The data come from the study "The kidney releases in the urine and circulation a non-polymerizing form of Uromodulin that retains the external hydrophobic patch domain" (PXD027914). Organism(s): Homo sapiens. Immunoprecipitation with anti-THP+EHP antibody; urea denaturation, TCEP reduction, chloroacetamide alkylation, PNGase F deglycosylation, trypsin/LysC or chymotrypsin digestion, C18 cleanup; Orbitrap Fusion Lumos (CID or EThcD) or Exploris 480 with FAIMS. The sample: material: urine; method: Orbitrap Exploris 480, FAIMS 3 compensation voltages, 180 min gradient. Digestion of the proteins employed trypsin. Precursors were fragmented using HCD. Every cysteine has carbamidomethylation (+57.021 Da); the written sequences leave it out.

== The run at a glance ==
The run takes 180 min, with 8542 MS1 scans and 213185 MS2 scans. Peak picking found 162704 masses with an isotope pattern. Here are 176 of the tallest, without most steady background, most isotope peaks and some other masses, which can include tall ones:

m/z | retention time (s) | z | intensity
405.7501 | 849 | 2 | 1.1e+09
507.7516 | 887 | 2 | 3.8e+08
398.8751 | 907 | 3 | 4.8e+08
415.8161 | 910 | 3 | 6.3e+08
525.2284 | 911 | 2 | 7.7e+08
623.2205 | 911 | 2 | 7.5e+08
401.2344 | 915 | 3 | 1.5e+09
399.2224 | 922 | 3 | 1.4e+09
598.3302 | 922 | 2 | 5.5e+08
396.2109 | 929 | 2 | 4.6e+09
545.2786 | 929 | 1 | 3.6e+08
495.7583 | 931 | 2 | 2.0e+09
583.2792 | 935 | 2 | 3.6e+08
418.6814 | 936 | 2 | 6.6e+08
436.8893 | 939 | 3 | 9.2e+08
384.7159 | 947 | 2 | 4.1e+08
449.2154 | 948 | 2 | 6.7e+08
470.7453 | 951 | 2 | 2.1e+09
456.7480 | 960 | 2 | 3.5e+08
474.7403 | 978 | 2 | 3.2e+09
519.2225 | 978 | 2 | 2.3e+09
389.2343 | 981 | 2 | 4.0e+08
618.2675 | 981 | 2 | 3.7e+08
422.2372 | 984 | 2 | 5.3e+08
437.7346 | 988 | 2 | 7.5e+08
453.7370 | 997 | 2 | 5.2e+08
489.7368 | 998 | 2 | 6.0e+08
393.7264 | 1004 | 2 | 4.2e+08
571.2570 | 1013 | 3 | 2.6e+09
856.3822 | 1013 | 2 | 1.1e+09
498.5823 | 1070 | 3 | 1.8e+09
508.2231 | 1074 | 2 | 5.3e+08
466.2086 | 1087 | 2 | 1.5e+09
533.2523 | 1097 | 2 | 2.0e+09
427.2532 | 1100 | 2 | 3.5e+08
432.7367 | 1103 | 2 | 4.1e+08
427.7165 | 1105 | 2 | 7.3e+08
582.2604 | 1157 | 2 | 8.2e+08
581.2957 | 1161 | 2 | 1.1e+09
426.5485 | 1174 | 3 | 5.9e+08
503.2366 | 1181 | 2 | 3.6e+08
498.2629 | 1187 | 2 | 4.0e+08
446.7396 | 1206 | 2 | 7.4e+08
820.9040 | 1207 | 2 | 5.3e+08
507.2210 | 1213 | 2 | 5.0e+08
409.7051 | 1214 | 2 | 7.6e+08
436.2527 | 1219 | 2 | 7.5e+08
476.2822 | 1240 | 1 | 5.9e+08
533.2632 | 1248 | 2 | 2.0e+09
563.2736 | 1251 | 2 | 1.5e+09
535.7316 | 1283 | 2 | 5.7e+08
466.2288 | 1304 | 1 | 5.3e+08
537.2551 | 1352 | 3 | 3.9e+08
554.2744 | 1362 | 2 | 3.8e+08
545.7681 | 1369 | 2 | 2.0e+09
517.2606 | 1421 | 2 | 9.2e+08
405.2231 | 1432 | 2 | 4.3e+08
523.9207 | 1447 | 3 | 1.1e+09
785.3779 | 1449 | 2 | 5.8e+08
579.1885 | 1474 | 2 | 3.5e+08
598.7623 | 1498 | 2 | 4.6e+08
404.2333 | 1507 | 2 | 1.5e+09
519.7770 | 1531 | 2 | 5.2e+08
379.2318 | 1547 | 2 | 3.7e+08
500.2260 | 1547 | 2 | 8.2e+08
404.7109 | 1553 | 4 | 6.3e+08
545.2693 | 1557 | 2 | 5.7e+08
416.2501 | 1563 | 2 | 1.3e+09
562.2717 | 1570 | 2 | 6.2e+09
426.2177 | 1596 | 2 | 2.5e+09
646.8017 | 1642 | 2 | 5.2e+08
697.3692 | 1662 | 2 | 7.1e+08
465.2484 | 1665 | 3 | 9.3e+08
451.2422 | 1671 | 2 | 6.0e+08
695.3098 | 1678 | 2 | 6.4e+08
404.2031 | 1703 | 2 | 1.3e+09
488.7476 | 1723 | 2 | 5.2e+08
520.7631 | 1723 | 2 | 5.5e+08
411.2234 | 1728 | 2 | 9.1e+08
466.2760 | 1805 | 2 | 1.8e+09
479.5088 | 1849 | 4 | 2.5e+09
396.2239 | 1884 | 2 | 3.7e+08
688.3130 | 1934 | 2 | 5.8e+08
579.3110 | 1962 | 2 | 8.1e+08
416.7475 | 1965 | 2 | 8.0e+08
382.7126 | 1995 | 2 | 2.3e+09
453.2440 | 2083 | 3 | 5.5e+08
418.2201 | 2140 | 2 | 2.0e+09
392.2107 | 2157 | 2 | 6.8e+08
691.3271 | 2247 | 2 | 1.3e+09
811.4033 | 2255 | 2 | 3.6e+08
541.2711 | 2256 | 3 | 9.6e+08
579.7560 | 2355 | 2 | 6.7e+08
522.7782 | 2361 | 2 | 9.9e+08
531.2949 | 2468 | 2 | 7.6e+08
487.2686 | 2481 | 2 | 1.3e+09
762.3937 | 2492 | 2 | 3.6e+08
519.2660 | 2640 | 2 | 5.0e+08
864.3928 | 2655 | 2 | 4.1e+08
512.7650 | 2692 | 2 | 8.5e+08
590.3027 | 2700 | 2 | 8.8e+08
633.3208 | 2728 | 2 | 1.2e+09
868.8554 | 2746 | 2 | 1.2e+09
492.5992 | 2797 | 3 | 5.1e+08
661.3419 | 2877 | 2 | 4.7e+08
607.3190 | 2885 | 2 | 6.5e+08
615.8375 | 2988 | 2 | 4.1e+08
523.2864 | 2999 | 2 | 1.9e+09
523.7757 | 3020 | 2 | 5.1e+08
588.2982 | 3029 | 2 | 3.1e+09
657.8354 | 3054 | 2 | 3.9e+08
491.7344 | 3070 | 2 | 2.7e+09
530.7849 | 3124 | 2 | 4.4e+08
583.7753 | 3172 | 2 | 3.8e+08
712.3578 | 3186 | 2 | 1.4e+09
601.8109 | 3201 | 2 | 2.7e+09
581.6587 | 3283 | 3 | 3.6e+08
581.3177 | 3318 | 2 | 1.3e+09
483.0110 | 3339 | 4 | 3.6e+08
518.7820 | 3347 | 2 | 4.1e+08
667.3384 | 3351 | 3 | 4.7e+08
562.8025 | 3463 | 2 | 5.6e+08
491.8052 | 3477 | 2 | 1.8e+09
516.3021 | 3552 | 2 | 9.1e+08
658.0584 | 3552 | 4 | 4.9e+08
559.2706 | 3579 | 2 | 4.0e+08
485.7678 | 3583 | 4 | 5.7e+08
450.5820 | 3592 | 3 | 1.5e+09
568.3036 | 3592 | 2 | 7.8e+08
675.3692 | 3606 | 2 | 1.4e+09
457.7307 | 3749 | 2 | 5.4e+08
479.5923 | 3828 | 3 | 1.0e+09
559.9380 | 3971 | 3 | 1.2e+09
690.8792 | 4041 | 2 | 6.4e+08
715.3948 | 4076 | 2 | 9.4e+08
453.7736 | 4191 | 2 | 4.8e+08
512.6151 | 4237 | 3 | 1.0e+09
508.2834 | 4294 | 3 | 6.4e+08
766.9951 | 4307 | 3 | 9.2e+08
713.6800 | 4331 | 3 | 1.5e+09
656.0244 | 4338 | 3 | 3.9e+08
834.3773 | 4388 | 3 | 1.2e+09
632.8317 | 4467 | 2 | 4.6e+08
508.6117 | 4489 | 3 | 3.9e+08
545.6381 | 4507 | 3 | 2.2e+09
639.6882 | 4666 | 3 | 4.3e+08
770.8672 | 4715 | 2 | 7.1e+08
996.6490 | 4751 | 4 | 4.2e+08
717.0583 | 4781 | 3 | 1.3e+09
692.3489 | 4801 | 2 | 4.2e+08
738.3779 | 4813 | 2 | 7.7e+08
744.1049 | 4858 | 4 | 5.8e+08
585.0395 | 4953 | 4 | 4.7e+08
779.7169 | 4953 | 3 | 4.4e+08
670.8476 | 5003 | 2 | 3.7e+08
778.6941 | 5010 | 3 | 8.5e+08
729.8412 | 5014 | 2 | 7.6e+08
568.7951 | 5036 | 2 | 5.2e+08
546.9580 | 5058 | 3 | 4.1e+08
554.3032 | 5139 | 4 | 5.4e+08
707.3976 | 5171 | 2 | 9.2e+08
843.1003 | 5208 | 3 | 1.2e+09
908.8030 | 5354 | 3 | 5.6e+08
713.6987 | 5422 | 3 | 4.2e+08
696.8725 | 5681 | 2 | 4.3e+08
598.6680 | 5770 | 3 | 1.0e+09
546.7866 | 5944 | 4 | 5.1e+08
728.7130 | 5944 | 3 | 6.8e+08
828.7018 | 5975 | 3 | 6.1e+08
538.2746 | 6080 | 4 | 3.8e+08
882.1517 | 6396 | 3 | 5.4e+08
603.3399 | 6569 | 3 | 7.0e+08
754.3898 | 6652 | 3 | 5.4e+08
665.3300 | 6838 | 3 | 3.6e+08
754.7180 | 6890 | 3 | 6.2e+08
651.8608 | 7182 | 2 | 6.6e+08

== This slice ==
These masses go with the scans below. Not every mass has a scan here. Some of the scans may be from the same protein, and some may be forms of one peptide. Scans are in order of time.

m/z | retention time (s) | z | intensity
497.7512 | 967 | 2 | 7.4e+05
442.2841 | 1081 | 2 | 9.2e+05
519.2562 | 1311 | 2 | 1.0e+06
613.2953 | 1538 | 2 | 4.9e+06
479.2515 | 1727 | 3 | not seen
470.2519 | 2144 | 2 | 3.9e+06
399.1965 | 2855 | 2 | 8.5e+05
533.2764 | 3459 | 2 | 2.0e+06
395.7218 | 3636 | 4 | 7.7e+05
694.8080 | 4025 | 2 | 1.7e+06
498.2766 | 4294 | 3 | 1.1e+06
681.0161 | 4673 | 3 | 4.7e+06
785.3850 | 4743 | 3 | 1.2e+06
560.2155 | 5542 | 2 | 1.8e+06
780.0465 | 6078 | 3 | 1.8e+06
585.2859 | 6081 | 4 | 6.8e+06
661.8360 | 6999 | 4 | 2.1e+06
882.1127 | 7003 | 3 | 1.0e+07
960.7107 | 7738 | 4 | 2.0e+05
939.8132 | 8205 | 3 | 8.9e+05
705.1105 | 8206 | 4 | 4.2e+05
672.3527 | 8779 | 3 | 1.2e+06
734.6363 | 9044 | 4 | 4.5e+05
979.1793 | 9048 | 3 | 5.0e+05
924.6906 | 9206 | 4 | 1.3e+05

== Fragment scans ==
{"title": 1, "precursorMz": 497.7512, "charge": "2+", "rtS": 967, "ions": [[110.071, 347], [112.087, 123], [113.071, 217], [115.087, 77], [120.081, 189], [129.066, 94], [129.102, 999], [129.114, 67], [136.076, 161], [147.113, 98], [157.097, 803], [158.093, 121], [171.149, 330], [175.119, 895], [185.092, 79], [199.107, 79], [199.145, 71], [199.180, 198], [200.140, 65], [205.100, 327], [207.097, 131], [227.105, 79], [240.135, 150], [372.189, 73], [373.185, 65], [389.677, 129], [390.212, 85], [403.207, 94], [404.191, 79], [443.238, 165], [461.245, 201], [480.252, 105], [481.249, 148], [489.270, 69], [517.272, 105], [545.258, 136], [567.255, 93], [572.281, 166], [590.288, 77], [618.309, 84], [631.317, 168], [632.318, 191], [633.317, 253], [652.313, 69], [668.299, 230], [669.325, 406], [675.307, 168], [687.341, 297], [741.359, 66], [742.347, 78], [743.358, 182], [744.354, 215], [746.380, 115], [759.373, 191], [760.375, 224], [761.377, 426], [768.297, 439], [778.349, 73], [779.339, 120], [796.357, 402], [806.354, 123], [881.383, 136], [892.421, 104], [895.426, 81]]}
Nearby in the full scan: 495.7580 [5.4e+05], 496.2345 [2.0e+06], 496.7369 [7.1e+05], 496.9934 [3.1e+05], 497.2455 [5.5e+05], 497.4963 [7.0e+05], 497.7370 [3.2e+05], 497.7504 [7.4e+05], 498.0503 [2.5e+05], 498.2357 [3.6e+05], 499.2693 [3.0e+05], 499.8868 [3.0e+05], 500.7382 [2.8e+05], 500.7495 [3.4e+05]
Peak assignments:
175.119,y1
567.255,y4
668.299,y5
796.357,y6
895.426,y7
199.145,b2
158.093,y1-17
778.349,y6-18
779.339,y6-17
389.677,y6-18^2
687.341,b6-18
171.149,a2
112.087,R-17 immonium
129.114,R immonium
136.076,Y immonium
Proposed peptide: VVQTNYDR (firm, 99%)

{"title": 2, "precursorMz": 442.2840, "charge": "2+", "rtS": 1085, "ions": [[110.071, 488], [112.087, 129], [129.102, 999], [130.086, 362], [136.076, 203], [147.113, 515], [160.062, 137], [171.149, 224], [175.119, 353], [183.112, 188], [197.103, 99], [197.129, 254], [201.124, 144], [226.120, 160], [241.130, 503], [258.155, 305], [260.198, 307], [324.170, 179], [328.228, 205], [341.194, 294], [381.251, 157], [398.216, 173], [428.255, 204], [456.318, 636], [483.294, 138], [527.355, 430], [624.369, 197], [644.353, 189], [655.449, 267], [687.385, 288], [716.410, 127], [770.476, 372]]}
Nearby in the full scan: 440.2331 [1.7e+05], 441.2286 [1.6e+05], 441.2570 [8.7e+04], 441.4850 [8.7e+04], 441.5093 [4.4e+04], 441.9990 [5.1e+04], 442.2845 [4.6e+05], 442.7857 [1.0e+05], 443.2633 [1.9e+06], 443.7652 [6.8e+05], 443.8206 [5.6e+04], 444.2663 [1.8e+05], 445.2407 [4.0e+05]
Peak assignments:
147.113,y1
260.198,y2
456.318,y4
527.355,y5
655.449,y6
328.228,y6^2
770.476,y7
428.255,b4
624.369,b6
129.102,y1-18
130.086,y1-17
201.124,a2
381.251,APVL internal
Proposed peptide: LDKAPVLK (firm, 99%)

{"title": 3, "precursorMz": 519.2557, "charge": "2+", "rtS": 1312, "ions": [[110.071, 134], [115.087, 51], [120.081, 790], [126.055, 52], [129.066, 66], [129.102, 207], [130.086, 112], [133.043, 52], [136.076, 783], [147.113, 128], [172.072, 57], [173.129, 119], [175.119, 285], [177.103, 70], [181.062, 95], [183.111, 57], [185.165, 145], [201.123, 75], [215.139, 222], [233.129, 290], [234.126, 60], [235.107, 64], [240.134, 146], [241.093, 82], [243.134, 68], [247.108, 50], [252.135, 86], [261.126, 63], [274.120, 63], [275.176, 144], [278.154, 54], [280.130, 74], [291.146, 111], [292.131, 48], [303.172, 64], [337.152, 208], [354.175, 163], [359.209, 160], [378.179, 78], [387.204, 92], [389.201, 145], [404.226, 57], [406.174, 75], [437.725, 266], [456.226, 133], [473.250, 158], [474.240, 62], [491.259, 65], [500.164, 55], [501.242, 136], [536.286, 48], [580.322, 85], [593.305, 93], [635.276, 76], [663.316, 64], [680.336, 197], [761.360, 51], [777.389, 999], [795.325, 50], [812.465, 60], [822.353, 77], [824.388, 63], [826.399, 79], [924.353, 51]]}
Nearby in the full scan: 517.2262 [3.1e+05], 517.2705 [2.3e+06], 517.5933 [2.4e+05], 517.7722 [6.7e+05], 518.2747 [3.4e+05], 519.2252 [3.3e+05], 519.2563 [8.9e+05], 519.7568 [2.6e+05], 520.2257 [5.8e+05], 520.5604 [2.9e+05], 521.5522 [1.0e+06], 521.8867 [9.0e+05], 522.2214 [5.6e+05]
Peak assignments:
175.119,y1
536.286,y4
593.305,y5
680.336,y6
777.389,y7
389.201,y7^2
437.725,y8^2
261.126,b2
663.316,y6-17
233.129,a2
136.076,Y immonium
Proposed peptide: YPPSGPTYR (firm, 99%)

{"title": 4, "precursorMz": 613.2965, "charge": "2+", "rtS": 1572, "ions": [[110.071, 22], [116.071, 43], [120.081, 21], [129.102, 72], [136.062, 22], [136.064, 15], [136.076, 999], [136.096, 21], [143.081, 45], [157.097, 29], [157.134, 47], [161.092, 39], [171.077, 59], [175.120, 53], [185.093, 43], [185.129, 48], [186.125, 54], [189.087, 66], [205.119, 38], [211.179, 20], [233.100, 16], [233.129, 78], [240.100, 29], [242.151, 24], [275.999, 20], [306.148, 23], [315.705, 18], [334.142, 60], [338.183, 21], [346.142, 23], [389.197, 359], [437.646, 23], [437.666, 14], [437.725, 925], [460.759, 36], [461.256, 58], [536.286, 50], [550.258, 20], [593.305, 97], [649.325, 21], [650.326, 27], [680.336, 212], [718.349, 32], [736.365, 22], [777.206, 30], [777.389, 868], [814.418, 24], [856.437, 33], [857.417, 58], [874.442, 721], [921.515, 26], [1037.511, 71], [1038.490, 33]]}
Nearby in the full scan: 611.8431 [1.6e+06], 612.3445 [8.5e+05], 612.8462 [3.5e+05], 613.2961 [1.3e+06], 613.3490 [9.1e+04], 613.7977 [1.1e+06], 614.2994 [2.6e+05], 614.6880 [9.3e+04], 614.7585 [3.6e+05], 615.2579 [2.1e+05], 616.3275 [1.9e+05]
Against scan 3, the neutral mass is about 188.08 Da heavier. Shared peaks include that scan's y1, y4, y5, y6, y7, y7^2 and y8^2.
Peak assignments:
175.120,y1
338.183,y2
536.286,y4
593.305,y5
680.336,y6
777.389,y7
389.197,y7^2
874.442,y8
437.725,y8^2
1037.511,y9
189.087,b2
856.437,y8-18
857.417,y8-17
171.077,b2-18
334.142,b3-18
161.092,a2
157.097,PS-28 internal
185.093,PS internal
136.076,Y immonium
Proposed peptide: STYPPSGPTYR (firm, 99%)

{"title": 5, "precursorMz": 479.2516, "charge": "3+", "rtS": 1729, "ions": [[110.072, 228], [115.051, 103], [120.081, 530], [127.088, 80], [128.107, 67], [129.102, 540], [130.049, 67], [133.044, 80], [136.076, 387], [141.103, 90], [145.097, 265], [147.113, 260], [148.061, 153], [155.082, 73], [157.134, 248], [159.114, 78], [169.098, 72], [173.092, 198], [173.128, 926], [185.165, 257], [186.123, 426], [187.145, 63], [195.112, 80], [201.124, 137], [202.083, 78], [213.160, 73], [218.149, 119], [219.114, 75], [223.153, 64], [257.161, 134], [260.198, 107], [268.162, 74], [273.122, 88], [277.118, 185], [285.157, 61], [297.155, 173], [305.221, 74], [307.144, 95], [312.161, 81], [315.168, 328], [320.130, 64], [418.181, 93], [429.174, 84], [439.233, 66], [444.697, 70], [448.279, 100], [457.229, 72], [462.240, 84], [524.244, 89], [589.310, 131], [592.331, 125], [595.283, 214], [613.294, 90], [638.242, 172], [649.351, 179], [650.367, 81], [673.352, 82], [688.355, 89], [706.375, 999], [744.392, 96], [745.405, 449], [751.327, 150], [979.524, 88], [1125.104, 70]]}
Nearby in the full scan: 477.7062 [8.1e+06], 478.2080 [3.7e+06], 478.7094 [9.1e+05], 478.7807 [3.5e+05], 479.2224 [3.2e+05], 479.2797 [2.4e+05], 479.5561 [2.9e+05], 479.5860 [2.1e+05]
Peak assignments:
147.113,y1
260.198,y2
448.279,y4
268.162,y5^2
592.331,y6
649.351,y7
706.375,y8
979.524,y11
173.092,b2
129.102,y1-18
688.355,y8-18
155.082,b2-18
439.233,b6-18
613.294,b8-18
145.097,a2
202.083,GGS internal
273.122,TGGG internal
285.157,GGGL internal
315.168,GGLS internal
Proposed peptide: ATGGGLSSVGGGSSTIK (firm, 99%)

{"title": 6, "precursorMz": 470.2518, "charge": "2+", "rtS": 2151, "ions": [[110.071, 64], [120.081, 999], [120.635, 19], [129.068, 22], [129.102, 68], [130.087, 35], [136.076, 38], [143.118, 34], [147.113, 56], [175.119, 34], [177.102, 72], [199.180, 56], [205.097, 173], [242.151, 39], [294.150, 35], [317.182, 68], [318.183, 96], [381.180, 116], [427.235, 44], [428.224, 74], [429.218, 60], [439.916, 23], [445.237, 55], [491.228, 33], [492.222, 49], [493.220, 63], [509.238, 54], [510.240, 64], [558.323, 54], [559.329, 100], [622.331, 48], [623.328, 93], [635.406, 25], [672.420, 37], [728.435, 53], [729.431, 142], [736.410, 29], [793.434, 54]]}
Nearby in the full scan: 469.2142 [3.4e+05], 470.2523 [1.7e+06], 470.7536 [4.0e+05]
Peak assignments:
147.113,y1
294.150,y2
381.180,y3
509.238,y4
622.331,y5
205.097,b2
318.183,b3
559.329,b5
129.102,y1-18
130.087,y1-17
317.182,y3-64
491.228,y4-18
558.323,y5-64
728.435,y7-64
177.102,a2
242.151,IQ internal
120.081,F immonium
Proposed peptide: FGLIQSM(+15.99)K (firm, 99%)

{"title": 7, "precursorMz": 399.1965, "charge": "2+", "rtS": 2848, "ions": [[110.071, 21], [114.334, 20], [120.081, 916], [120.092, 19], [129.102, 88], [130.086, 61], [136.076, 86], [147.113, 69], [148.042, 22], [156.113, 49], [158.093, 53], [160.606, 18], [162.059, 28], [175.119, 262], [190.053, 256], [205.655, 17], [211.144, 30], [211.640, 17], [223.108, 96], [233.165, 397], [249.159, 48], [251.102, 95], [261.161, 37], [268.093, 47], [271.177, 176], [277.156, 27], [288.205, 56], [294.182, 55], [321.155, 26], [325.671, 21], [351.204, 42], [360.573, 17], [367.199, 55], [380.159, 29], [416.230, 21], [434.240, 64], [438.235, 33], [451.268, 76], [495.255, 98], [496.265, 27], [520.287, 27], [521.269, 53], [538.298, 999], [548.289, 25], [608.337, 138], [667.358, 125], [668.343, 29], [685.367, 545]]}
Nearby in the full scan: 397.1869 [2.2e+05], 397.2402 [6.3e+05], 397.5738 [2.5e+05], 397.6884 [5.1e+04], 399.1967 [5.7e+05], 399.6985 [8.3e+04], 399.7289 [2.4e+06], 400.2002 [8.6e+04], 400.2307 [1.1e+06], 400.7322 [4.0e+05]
Peak assignments:
147.113,y1
294.182,y2
351.204,y3
438.235,y4
495.255,y5
608.337,y6
190.053,b1
129.102,y1-18
130.086,y1-17
277.156,y2-17
162.059,a1
367.199,precursor-64^2
120.081,F immonium
Proposed peptide: (+42.01)-M(+15.99)LGSGFK (firm, 99%)

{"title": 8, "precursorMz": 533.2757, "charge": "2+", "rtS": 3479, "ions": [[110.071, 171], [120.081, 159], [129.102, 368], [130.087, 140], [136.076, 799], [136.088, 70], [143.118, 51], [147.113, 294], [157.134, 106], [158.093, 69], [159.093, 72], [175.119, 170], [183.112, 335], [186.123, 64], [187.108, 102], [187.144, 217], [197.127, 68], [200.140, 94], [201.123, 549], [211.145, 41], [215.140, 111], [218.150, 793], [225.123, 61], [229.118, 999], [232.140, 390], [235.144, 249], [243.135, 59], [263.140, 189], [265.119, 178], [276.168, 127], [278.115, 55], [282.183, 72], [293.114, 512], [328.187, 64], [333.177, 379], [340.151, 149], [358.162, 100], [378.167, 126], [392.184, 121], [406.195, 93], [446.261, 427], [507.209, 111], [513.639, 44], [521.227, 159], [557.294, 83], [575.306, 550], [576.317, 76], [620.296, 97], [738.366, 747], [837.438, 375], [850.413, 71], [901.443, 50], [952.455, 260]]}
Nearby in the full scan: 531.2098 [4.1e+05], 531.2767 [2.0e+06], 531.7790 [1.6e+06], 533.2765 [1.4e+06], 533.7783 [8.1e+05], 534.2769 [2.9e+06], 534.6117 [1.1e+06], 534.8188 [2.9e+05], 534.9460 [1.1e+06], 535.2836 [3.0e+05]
Peak assignments:
147.113,y1
218.150,y2
333.177,y3
446.261,y4
575.306,y5
738.366,y6
837.438,y7
952.455,y8
229.118,b2
328.187,b3
620.296,b5
129.102,y1-18
130.087,y1-17
200.140,y2-18
557.294,y5-18
201.123,a2
215.140,EL-28 internal
225.123,EL-18 internal
235.144,VY-28 internal
243.135,EL internal
263.140,VY internal
265.119,YE-28 internal
293.114,YE internal
340.151,ELD-18 internal
358.162,ELD internal
378.167,DVY internal
392.184,VYE internal
406.195,YEL internal
507.209,DVYE internal
521.227,YELD internal
136.076,Y immonium
Proposed peptide: LDVYELDAK (firm, 99%)

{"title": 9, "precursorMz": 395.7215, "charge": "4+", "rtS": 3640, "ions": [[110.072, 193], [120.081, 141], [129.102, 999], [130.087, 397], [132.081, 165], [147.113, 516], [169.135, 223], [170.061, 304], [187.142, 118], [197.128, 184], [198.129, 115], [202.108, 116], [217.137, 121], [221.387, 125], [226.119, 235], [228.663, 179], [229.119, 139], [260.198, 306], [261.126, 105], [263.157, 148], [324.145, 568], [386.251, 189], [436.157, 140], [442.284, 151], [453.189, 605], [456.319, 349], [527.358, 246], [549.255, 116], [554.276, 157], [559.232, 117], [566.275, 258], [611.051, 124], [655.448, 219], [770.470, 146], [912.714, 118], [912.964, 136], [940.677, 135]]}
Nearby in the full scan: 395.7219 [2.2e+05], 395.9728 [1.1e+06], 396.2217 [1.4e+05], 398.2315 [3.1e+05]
Relative to scan 2, this peptide measures about 696.30 Da heavier. Shared peaks include that scan's y1, y2, y4, y5, y6 and y7.
Peak assignments:
147.113,y1
260.198,y2
456.319,y4
228.663,y4^2
527.358,y5
655.448,y6
770.470,y7
442.284,y8^2
324.145,b2
453.189,b3
566.275,b4
129.102,y1-18
130.087,y1-17
554.276,b9-17^2
169.135,PV-28 internal
197.128,PV internal
229.119,LD internal
110.072,H immonium
Proposed peptide: WHELMLDKAPVLK (firm, 99%)

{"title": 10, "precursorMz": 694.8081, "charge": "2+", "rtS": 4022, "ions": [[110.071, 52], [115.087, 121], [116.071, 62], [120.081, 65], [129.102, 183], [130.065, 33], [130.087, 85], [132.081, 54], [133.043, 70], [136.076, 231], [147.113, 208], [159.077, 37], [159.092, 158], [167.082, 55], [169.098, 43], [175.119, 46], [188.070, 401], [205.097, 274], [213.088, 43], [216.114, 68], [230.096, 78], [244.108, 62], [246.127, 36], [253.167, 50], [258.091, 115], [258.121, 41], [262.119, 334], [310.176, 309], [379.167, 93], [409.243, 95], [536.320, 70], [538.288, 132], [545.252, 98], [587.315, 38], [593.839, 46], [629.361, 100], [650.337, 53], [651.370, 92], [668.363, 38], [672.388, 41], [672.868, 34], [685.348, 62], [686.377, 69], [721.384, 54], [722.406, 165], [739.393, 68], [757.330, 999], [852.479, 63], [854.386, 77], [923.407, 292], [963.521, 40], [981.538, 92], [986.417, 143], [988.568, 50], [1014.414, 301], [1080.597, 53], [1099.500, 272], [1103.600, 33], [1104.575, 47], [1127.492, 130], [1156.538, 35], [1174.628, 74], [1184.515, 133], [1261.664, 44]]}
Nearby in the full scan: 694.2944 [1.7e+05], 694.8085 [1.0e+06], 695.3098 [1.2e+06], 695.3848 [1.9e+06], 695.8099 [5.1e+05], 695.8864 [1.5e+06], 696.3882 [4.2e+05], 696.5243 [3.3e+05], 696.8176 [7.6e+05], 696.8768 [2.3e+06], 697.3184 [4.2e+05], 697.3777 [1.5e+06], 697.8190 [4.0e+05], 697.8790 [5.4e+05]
Peak assignments:
205.097,y1
262.119,y2
545.252,b4
757.330,b6
379.167,b6^2
854.386,b7
1014.414,b8
1127.492,b9
1184.515,b10
244.108,y2-18
253.167,b2-17
986.417,a8
1099.500,a9
133.043,C(cam) immonium
159.092,W immonium
Proposed peptide: LRDCPDPCIGW (firm, 99%)

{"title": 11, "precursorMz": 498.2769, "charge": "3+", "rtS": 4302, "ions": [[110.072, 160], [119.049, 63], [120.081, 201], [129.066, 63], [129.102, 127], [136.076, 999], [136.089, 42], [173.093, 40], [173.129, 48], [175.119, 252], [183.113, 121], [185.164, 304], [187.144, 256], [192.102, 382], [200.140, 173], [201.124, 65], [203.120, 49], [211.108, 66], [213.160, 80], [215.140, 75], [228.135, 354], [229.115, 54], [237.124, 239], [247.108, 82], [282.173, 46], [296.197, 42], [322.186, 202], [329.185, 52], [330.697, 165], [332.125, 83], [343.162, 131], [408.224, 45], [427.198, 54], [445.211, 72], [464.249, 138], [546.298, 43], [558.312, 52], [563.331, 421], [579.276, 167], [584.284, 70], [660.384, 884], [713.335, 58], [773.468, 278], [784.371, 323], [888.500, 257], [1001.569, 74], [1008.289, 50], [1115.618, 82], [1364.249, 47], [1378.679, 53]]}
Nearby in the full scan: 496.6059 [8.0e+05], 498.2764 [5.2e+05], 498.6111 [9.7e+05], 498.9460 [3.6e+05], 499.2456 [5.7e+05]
Peak assignments:
175.119,y1
563.331,y4
282.173,y4^2
660.384,y5
330.697,y5^2
773.468,y6
888.500,y7
1001.569,y8
1115.618,y9
558.312,y9^2
546.298,y4-17
322.186,y5-17^2
247.108,b2-18
237.124,a2
187.144,TI-28 internal
200.140,IN-28 internal
215.140,TI internal
228.135,IN internal
329.185,TIN internal
343.162,NLD internal
136.076,Y immonium
Proposed peptide: YTINLDLPPYKR (firm, 99%)

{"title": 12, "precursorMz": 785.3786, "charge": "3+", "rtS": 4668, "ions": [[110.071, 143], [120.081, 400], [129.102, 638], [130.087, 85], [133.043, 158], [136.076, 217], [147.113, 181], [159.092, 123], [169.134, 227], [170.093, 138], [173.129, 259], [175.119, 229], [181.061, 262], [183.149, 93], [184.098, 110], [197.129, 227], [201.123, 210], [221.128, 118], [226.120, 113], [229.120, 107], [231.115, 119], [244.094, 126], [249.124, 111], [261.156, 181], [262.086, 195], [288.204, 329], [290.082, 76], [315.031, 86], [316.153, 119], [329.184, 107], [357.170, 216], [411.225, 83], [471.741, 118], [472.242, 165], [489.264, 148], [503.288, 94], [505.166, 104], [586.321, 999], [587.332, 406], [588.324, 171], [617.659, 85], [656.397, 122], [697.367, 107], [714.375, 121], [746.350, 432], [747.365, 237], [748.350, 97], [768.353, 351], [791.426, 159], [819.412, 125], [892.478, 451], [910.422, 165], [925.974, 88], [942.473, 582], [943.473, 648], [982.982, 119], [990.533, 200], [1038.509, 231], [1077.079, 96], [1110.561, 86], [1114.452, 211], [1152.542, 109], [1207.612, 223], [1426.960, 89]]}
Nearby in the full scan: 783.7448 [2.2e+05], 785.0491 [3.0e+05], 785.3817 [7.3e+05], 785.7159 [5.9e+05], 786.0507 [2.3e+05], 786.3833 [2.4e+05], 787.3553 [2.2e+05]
Peak assignments:
147.113,y1
261.156,y2
503.288,y4
747.365,y6
910.422,y7
1038.509,y8
1152.542,y9
697.367,y11^2
819.412,y13^2
982.982,y16^2
262.086,b2
505.166,b4
129.102,y1-18
130.087,y1-17
136.076,Y immonium
Proposed peptide: NM(+15.99)QDLVEDLKNKYEDEINK (firm, 99%)
Likely also present: LCSDIDECEMGVPVCPPASSK, charge 3, m/z 784.34; its peaks: y5 489.264, y6 586.321, y7 746.350, y9 942.473

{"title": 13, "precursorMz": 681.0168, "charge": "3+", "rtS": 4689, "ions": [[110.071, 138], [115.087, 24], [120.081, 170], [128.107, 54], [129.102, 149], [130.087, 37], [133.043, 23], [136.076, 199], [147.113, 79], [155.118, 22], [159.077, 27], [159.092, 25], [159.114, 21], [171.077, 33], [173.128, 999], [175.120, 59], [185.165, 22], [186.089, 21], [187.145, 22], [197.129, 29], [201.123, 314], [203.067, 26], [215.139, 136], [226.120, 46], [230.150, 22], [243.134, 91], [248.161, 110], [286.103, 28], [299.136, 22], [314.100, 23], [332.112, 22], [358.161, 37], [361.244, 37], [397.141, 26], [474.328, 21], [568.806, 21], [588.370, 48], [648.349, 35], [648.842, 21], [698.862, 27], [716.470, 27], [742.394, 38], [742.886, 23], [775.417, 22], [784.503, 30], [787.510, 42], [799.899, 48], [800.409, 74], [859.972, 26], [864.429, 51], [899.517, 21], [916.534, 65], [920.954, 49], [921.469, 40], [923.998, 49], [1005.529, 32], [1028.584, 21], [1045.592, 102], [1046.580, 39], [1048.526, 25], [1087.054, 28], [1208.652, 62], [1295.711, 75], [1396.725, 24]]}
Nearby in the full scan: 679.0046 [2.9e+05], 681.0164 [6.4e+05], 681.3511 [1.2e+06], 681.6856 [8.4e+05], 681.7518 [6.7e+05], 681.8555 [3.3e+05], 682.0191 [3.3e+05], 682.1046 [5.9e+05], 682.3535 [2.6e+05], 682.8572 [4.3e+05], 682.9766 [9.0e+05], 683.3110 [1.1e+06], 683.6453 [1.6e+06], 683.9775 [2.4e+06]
Peak assignments:
147.113,y1
248.161,y2
361.244,y3
474.328,y4
588.370,y5
716.470,y6
787.510,y7
916.534,y8
1045.592,y9
1208.652,y10
648.349,y11^2
1396.725,y12
698.862,y12^2
742.394,y13^2
799.899,y14^2
864.429,y15^2
920.954,y16^2
201.123,b2
129.102,y1-18
130.087,y1-17
230.150,y2-18
899.517,y8-17
173.128,a2
187.145,LT-28 internal
197.129,LT-18 internal
203.067,N(+0.98)S internal
215.139,LT internal
243.134,LE internal
358.161,LEN(+0.98) internal
136.076,Y immonium
Proposed peptide: TVLEN(+0.98)STSYEEAKNLLTK (good, 95%)

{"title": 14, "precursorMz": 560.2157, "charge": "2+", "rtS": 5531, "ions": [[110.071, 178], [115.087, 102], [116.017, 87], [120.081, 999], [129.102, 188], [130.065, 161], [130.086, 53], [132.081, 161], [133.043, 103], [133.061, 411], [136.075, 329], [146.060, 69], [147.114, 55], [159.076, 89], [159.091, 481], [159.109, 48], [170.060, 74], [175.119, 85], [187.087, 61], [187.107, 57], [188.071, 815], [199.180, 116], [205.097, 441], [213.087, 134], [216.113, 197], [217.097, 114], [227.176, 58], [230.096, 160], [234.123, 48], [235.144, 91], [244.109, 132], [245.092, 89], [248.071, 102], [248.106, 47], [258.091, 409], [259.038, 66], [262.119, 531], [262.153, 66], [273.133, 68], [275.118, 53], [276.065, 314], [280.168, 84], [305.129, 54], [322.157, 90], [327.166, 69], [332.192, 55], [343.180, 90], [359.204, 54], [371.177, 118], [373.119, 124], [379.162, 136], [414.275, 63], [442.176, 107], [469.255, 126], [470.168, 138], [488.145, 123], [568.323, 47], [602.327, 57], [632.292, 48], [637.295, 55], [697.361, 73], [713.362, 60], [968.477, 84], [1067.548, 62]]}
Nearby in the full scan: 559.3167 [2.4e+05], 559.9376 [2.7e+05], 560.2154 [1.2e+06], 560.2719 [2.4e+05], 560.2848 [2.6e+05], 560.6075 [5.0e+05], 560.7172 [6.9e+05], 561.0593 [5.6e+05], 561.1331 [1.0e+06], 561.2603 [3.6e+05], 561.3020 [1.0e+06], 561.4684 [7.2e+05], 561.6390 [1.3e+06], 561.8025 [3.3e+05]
Against scan 10, the neutral mass is about 269.18 Da lighter. Recurring here: that scan's y1 and y2. Shifted by that mass: scan 10's b4 to 276.065 (b2 here), b6 to 488.145 (b4 here).
Peak assignments:
205.097,y1
262.119,y2
632.292,y5
276.065,b2
373.119,b3
488.145,b4
187.087,y1-18
244.109,y2-18
248.071,a2
371.177,PCI internal
470.168,CPDP internal
133.043,C(cam) immonium
159.091,W immonium
Proposed peptide: DCPDPCIGW (firm, 99%)
Likely also present: FNWYVDGVEVHNAK, charge 3, m/z 559.94; its peaks: y1 147.114, y3 332.192, y4 469.255, y5 568.323, y6 697.361, y9 968.477, y10 1067.548

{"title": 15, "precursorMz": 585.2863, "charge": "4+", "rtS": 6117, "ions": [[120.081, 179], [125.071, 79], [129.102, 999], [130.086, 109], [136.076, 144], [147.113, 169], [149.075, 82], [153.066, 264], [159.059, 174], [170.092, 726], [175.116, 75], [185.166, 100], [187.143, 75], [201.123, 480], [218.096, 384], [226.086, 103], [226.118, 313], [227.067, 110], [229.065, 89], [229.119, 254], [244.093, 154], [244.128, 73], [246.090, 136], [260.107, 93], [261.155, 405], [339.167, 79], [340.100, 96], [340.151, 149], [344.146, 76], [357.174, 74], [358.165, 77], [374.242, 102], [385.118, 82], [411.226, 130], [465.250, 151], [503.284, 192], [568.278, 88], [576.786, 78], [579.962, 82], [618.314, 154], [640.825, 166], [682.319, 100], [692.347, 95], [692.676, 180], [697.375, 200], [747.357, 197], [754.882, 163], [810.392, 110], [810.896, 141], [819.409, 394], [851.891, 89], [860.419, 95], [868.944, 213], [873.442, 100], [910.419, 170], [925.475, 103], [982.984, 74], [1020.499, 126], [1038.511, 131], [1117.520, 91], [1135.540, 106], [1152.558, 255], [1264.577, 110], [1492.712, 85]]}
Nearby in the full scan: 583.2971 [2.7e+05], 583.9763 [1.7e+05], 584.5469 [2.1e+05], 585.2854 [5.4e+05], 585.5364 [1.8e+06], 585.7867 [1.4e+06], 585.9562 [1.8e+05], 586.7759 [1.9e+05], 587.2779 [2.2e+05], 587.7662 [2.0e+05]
Compared with scan 12, this peptide measures about 16.00 Da lighter. Shared peaks include that scan's y4, y6, y7, y8, y9, y11^2, y13^2 and y16^2. Moved by the same mass: that scan's b2 to 246.090.
Peak assignments:
147.113,y1
261.155,y2
374.242,y3
503.284,y4
618.314,y5
747.357,y6
910.419,y7
1038.511,y8
1152.558,y9
576.786,y9^2
640.825,y10^2
697.375,y11^2
465.250,y11^3
754.882,y12^2
819.409,y13^2
868.944,y14^2
925.475,y15^2
982.984,y16^2
246.090,b2
129.102,y1-18
130.086,y1-17
244.128,y2-17
1020.499,y8-18
1135.540,y9-17
568.278,y9-17^2
810.392,y13-18^2
810.896,y13-17^2
860.419,y14-17^2
229.065,b2-17
218.096,a2
201.123,DL-28 internal
229.119,DL internal
244.093,QD internal
260.107,MQ internal
340.151,EDL-18 internal
344.146,VED internal
358.165,EDL internal
136.076,Y immonium
Proposed peptide: NMQDLVEDLKNKYEDEINK (firm, 99%)

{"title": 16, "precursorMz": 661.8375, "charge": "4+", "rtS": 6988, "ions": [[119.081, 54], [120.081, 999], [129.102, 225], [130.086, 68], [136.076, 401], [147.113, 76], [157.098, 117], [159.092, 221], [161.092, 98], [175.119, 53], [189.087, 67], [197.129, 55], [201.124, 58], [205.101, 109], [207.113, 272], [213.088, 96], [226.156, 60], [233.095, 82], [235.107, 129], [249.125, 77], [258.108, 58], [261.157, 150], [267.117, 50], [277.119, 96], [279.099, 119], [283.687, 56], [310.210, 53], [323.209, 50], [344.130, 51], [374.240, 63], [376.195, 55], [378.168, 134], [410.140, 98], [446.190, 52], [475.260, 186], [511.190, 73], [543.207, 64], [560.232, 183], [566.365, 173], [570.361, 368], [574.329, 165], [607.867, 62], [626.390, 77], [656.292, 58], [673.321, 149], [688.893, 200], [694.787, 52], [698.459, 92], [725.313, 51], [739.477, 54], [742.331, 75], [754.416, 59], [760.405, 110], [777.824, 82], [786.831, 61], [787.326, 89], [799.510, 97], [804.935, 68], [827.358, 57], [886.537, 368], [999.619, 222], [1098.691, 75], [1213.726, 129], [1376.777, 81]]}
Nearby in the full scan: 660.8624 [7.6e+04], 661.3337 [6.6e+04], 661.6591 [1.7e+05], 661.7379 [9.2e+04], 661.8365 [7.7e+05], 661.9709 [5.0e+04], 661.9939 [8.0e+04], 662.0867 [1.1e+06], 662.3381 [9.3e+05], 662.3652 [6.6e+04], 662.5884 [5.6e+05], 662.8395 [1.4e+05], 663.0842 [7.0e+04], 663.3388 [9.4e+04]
Peak assignments:
147.113,y1
261.157,y2
374.240,y3
570.361,y5
698.459,y6
799.510,y7
886.537,y8
999.619,y9
1098.691,y10
1213.726,y11
1376.777,y12
688.893,y12^2
754.416,y13^2
804.935,y14^2
189.087,b2
446.190,b4
560.232,b5
673.321,b6
129.102,y1-18
130.086,y1-17
543.207,b5-17
656.292,b6-17
742.331,b7-18
161.092,a2
197.129,PV internal
201.124,IS internal
205.101,TM-28 internal
207.113,SF-28 internal
226.156,KP internal
233.095,TM internal
235.107,SF internal
249.125,FE-28 internal
258.108,QE internal
277.119,FE internal
279.099,YD internal
378.168,FET internal
410.140,MYD internal
511.190,TMYD internal
120.081,F immonium
136.076,Y immonium
Proposed peptide: TSQENISFETMYDVLSTKPVLNK (firm, 99%)

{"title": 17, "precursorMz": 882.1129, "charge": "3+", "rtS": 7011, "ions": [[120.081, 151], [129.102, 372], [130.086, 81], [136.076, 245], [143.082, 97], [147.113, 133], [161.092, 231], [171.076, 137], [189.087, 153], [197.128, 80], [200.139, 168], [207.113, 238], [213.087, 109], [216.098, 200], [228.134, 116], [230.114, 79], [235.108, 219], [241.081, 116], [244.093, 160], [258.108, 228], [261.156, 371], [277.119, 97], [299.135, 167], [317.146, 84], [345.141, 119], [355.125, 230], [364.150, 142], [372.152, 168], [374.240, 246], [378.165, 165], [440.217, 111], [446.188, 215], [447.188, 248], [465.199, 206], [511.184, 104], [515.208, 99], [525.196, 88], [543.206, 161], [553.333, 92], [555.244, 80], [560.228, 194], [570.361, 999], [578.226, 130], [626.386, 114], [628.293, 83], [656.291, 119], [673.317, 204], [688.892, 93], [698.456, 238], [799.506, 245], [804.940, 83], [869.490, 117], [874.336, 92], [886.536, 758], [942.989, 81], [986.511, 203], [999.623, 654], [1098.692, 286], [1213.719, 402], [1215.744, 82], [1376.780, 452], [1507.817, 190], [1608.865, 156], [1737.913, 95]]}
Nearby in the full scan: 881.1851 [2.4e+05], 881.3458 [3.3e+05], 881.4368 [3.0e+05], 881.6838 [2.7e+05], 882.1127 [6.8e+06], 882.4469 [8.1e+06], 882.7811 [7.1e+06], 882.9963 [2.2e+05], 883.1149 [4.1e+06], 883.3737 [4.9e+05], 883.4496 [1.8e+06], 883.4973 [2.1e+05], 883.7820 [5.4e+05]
Same neutral mass as scan 16, at another charge and at about the same time. Recurring here: that scan's y7, y8, y9, y10, y11, y12, y12^2 and y14^2.
Peak assignments:
147.113,y1
261.156,y2
374.240,y3
570.361,y5
698.456,y6
799.506,y7
886.536,y8
999.623,y9
1098.692,y10
1213.719,y11
1376.780,y12
688.892,y12^2
1507.817,y13
1608.865,y14
804.940,y14^2
1737.913,y15
942.989,y16^2
986.511,y17^2
189.087,b2
317.146,b3
446.188,b4
560.228,b5
673.317,b6
129.102,y1-18
130.086,y1-17
553.333,y5-17
171.076,b2-18
299.135,b3-18
543.206,b5-17
656.291,b6-17
161.092,a2
197.128,PV internal
200.139,NI-28 internal
207.113,SF-28 internal
216.098,SQ internal
228.134,NI internal
230.114,QE-28 internal
235.108,SF internal
244.093,EN internal
258.108,QE internal
277.119,FE internal
345.141,SQE internal
364.150,SFE internal
372.152,QEN internal
378.165,FET internal
465.199,SFET internal
511.184,TMYD internal
120.081,F immonium
136.076,Y immonium
Proposed peptide: TSQENISFETMYDVLSTKPVLNK (firm, 99%)

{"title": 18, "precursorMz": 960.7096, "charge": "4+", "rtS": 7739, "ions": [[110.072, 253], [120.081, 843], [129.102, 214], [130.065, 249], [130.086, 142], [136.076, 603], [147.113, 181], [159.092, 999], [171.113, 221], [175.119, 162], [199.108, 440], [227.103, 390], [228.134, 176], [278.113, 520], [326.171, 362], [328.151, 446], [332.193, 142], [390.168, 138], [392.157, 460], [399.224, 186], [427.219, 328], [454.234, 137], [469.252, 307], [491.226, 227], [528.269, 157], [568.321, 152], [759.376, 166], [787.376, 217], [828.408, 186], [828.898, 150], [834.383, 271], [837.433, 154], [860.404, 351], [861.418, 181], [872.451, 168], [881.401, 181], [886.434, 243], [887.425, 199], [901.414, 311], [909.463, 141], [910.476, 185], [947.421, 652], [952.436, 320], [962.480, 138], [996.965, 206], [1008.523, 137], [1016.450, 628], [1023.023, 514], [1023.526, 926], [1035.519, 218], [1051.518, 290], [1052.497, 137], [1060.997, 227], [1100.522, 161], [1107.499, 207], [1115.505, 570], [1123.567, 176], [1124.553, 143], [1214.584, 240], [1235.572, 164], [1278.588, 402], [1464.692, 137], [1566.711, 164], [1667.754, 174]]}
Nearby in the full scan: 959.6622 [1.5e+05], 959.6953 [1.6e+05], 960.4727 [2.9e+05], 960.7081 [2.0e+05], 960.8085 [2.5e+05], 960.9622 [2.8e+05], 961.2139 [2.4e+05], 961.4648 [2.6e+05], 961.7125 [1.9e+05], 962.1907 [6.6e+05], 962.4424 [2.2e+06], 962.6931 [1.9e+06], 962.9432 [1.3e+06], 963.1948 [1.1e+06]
Peak assignments:
147.113,y1
909.463,y8
1008.523,y9
1123.567,y10
1023.023,y19^2
278.113,b2
392.157,b3
491.226,b4
129.102,y1-18
130.086,y1-17
390.168,PYE internal
120.081,F immonium
136.076,Y immonium
1023.526,y19^2 13C
Proposed peptide: NYNVPYEPDSVVM(+15.99)AEAPPGVETDLIDVGFTDDVKK (good, 90%)

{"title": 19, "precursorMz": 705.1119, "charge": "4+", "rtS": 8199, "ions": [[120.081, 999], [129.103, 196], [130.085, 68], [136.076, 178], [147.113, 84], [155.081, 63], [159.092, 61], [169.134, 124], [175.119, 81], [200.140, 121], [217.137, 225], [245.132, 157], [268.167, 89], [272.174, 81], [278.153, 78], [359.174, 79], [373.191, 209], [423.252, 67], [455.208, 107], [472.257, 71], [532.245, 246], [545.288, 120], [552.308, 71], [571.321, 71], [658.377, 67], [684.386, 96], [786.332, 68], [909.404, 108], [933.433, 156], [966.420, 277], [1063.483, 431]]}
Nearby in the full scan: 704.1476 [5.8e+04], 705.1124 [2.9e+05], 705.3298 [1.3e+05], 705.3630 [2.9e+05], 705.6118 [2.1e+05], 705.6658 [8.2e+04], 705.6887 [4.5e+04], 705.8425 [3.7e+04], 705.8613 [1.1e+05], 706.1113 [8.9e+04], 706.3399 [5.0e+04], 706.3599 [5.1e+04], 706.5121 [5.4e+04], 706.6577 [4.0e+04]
Peak assignments:
147.113,y1
278.153,y2
909.404,y7
455.208,y7^2
966.420,y8
1063.483,y9
532.245,y9^2
245.132,b2
373.191,b3
472.257,b4
571.321,b5
129.103,y1-18
130.085,y1-17
217.137,a2
155.081,PG internal
268.167,LPG internal
359.174,MQV internal
120.081,F immonium
Proposed peptide: IMQVVDEKLPGLLGNFPGPFEEEMK (good, 90%)

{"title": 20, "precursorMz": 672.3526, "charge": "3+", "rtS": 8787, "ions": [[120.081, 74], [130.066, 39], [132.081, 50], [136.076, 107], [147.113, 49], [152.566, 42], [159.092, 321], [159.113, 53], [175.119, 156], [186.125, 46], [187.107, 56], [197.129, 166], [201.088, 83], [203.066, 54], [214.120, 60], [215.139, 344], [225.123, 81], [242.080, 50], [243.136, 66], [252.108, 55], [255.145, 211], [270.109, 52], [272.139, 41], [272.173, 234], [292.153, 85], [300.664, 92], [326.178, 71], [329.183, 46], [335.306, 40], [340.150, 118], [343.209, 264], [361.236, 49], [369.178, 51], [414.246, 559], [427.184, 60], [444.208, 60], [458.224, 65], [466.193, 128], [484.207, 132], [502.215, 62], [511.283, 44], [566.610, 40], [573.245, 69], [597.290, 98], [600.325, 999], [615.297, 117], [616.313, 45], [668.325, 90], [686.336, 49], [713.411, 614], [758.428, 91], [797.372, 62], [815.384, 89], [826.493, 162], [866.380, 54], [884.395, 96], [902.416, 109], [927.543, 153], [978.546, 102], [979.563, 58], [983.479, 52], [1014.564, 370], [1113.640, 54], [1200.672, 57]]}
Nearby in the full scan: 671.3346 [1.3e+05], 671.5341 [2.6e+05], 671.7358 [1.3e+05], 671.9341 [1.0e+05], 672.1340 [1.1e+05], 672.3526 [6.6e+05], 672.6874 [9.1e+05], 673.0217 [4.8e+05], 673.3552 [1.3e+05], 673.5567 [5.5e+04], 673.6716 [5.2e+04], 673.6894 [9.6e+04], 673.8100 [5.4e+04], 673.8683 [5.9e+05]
Peak assignments:
175.119,y1
272.173,y2
343.209,y3
414.246,y4
600.325,y5
300.664,y5^2
713.411,y6
826.493,y7
927.543,y8
1014.564,y9
1113.640,y10
1200.672,y11
243.136,b2
502.215,b5
615.297,b6
686.336,b7
815.384,b8
902.416,b9
255.145,y2-17
326.178,y3-17
292.153,y5-17^2
225.123,b2-18
340.150,b3-18
427.184,b4-18
484.207,b5-18
597.290,b6-18
668.325,b7-18
797.372,b8-18
884.395,b9-18
983.479,b10-18
215.139,a2
159.113,SV-28 internal
187.107,SV internal
201.088,AE internal
203.066,DS internal
329.183,SGLA internal
159.092,W immonium
Proposed peptide: ELDSGLAESVSTLIWAAPR (firm, 99%)

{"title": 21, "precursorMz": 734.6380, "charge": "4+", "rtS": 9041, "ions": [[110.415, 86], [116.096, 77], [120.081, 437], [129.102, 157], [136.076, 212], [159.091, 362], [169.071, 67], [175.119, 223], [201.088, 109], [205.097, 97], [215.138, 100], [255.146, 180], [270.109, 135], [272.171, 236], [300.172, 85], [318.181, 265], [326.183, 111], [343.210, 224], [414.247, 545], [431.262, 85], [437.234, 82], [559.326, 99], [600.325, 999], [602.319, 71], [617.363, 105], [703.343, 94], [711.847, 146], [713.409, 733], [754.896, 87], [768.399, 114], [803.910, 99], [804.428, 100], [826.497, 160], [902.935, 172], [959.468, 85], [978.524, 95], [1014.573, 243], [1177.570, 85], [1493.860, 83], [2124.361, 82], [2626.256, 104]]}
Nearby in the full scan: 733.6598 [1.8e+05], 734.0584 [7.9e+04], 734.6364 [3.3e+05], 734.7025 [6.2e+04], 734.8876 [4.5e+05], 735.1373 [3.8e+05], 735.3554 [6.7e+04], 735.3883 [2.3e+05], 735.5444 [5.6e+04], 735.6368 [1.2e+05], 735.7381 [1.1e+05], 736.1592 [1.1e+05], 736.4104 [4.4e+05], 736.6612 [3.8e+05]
Compared with scan 6, the neutral mass is about 1996.03 Da heavier. The peaks in common include that scan's b2, b3 and b5.
Peak assignments:
175.119,y1
272.171,y2
343.210,y3
414.247,y4
600.325,y5
713.409,y6
826.497,y7
1014.573,y9
205.097,b2
318.181,b3
431.262,b4
559.326,b5
711.847,b13^2
768.399,b14^2
803.910,b15^2
255.146,y2-17
326.183,y3-17
300.172,b3-18
703.343,b13-17^2
902.935,b17-18^2
201.088,AE internal
215.138,TL internal
120.081,F immonium
159.091,W immonium
Proposed peptide: FGLIQSM(+15.99)KELDSGLAESVSTLIWAAPR (firm, 99%)

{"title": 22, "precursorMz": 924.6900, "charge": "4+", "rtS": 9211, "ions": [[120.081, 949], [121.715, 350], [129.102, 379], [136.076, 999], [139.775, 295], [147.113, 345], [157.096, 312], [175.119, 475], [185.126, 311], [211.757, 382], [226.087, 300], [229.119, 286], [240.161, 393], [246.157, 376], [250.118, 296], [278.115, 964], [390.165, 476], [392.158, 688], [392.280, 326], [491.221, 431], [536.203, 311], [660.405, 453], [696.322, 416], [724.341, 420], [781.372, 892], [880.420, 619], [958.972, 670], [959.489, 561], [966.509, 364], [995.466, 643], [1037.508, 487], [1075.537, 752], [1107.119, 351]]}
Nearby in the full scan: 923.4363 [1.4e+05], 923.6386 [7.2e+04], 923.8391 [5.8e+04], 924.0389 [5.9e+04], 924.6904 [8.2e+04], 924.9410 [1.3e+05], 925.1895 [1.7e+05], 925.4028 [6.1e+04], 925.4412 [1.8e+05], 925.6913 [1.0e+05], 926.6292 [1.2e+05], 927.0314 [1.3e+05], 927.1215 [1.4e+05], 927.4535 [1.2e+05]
Compared with scan 18, the neutral mass is about 144.08 Da lighter. Recurring here: that scan's b2, b3, b4 and y1.
Peak assignments:
147.113,y1
724.341,y6
781.372,y7
995.466,y9
958.972,y18^2
278.115,b2
392.158,b3
491.221,b4
129.102,y1-18
250.118,a2
157.096,GV internal
229.119,VE internal
390.165,PYE internal
120.081,F immonium
136.076,Y immonium
Proposed peptide: NYNVPYEPDSVVMAEAPPGVETDLIDVGFTDDVK (tentative, 60%)

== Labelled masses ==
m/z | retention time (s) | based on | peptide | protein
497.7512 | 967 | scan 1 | VVQTNYDR | ASAH1
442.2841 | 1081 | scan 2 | LDKAPVLK | ASAH1
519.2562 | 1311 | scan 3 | YPPSGPTYR | ASAH1
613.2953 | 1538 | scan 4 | STYPPSGPTYR | ASAH1
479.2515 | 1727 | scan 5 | ATGGGLSSVGGGSSTIK | KRT6B (or a close relative), a contaminant
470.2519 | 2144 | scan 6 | FGLIQSM(+15.99)K | IST1
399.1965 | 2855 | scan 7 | (+42.01)-M(+15.99)LGSGFK | IST1
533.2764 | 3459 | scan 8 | LDVYELDAK | ASAH1
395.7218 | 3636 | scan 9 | WHELMLDKAPVLK | ASAH1
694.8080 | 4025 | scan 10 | LRDCPDPCIGW | ASAH1
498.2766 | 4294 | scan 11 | YTINLDLPPYKR | ASAH1
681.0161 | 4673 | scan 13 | TVLEN(+0.98)STSYEEAKNLLTK | ASAH1
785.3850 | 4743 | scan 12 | NM(+15.99)QDLVEDLKNKYEDEINK | KRT6B (or a close relative), a contaminant
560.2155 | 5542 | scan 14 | DCPDPCIGW | ASAH1
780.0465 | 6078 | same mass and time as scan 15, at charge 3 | NMQDLVEDLKNKYEDEINK | KRT6B (or a close relative), a contaminant
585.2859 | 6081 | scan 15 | NMQDLVEDLKNKYEDEINK | KRT6B (or a close relative), a contaminant
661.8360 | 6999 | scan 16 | TSQENISFETMYDVLSTKPVLNK | ASAH1
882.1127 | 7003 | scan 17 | TSQENISFETMYDVLSTKPVLNK | ASAH1
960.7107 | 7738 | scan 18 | NYNVPYEPDSVVM(+15.99)AEAPPGVETDLIDVGFTDDVKK | IST1
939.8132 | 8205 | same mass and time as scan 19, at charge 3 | IMQVVDEKLPGLLGNFPGPFEEEMK | ASAH1
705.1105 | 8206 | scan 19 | IMQVVDEKLPGLLGNFPGPFEEEMK | ASAH1
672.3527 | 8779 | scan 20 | ELDSGLAESVSTLIWAAPR | IST1
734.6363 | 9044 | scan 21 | FGLIQSM(+15.99)KELDSGLAESVSTLIWAAPR | IST1
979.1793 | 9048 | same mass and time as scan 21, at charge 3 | FGLIQSM(+15.99)KELDSGLAESVSTLIWAAPR | IST1
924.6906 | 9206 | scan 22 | NYNVPYEPDSVVMAEAPPGVETDLIDVGFTDDVK (uncertain) | IST1, if the peptide is right

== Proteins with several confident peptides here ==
- Scans 1, 2, 3, 4, 8, 9, 10, 11, 13, 14, 16, 17 and 19: 12 peptides of Acid ceramidase (ASAH1, Q13510). These scans cover residues 34-44, 50-74, 93-117, 255-272, 302-310, 316-323, 344-366 and 385-395 of its 395 residues.
- Scans 5, 12 and 15: 2 peptides of Keratin, type II cytoskeletal 6B (KRT6B, P04259), a common contaminant. These scans cover residues 241-259 and 534-550 of its 564 residues. 1 of the peptides could also come from a close relative.
- Scans 6, 7, 18, 20 and 21: 5 peptides of IST1 homolog (IST1, P53990). These scans cover residues 1-7, 83-109 and 172-206 of its 364 residues. Scan 22 may belong here too.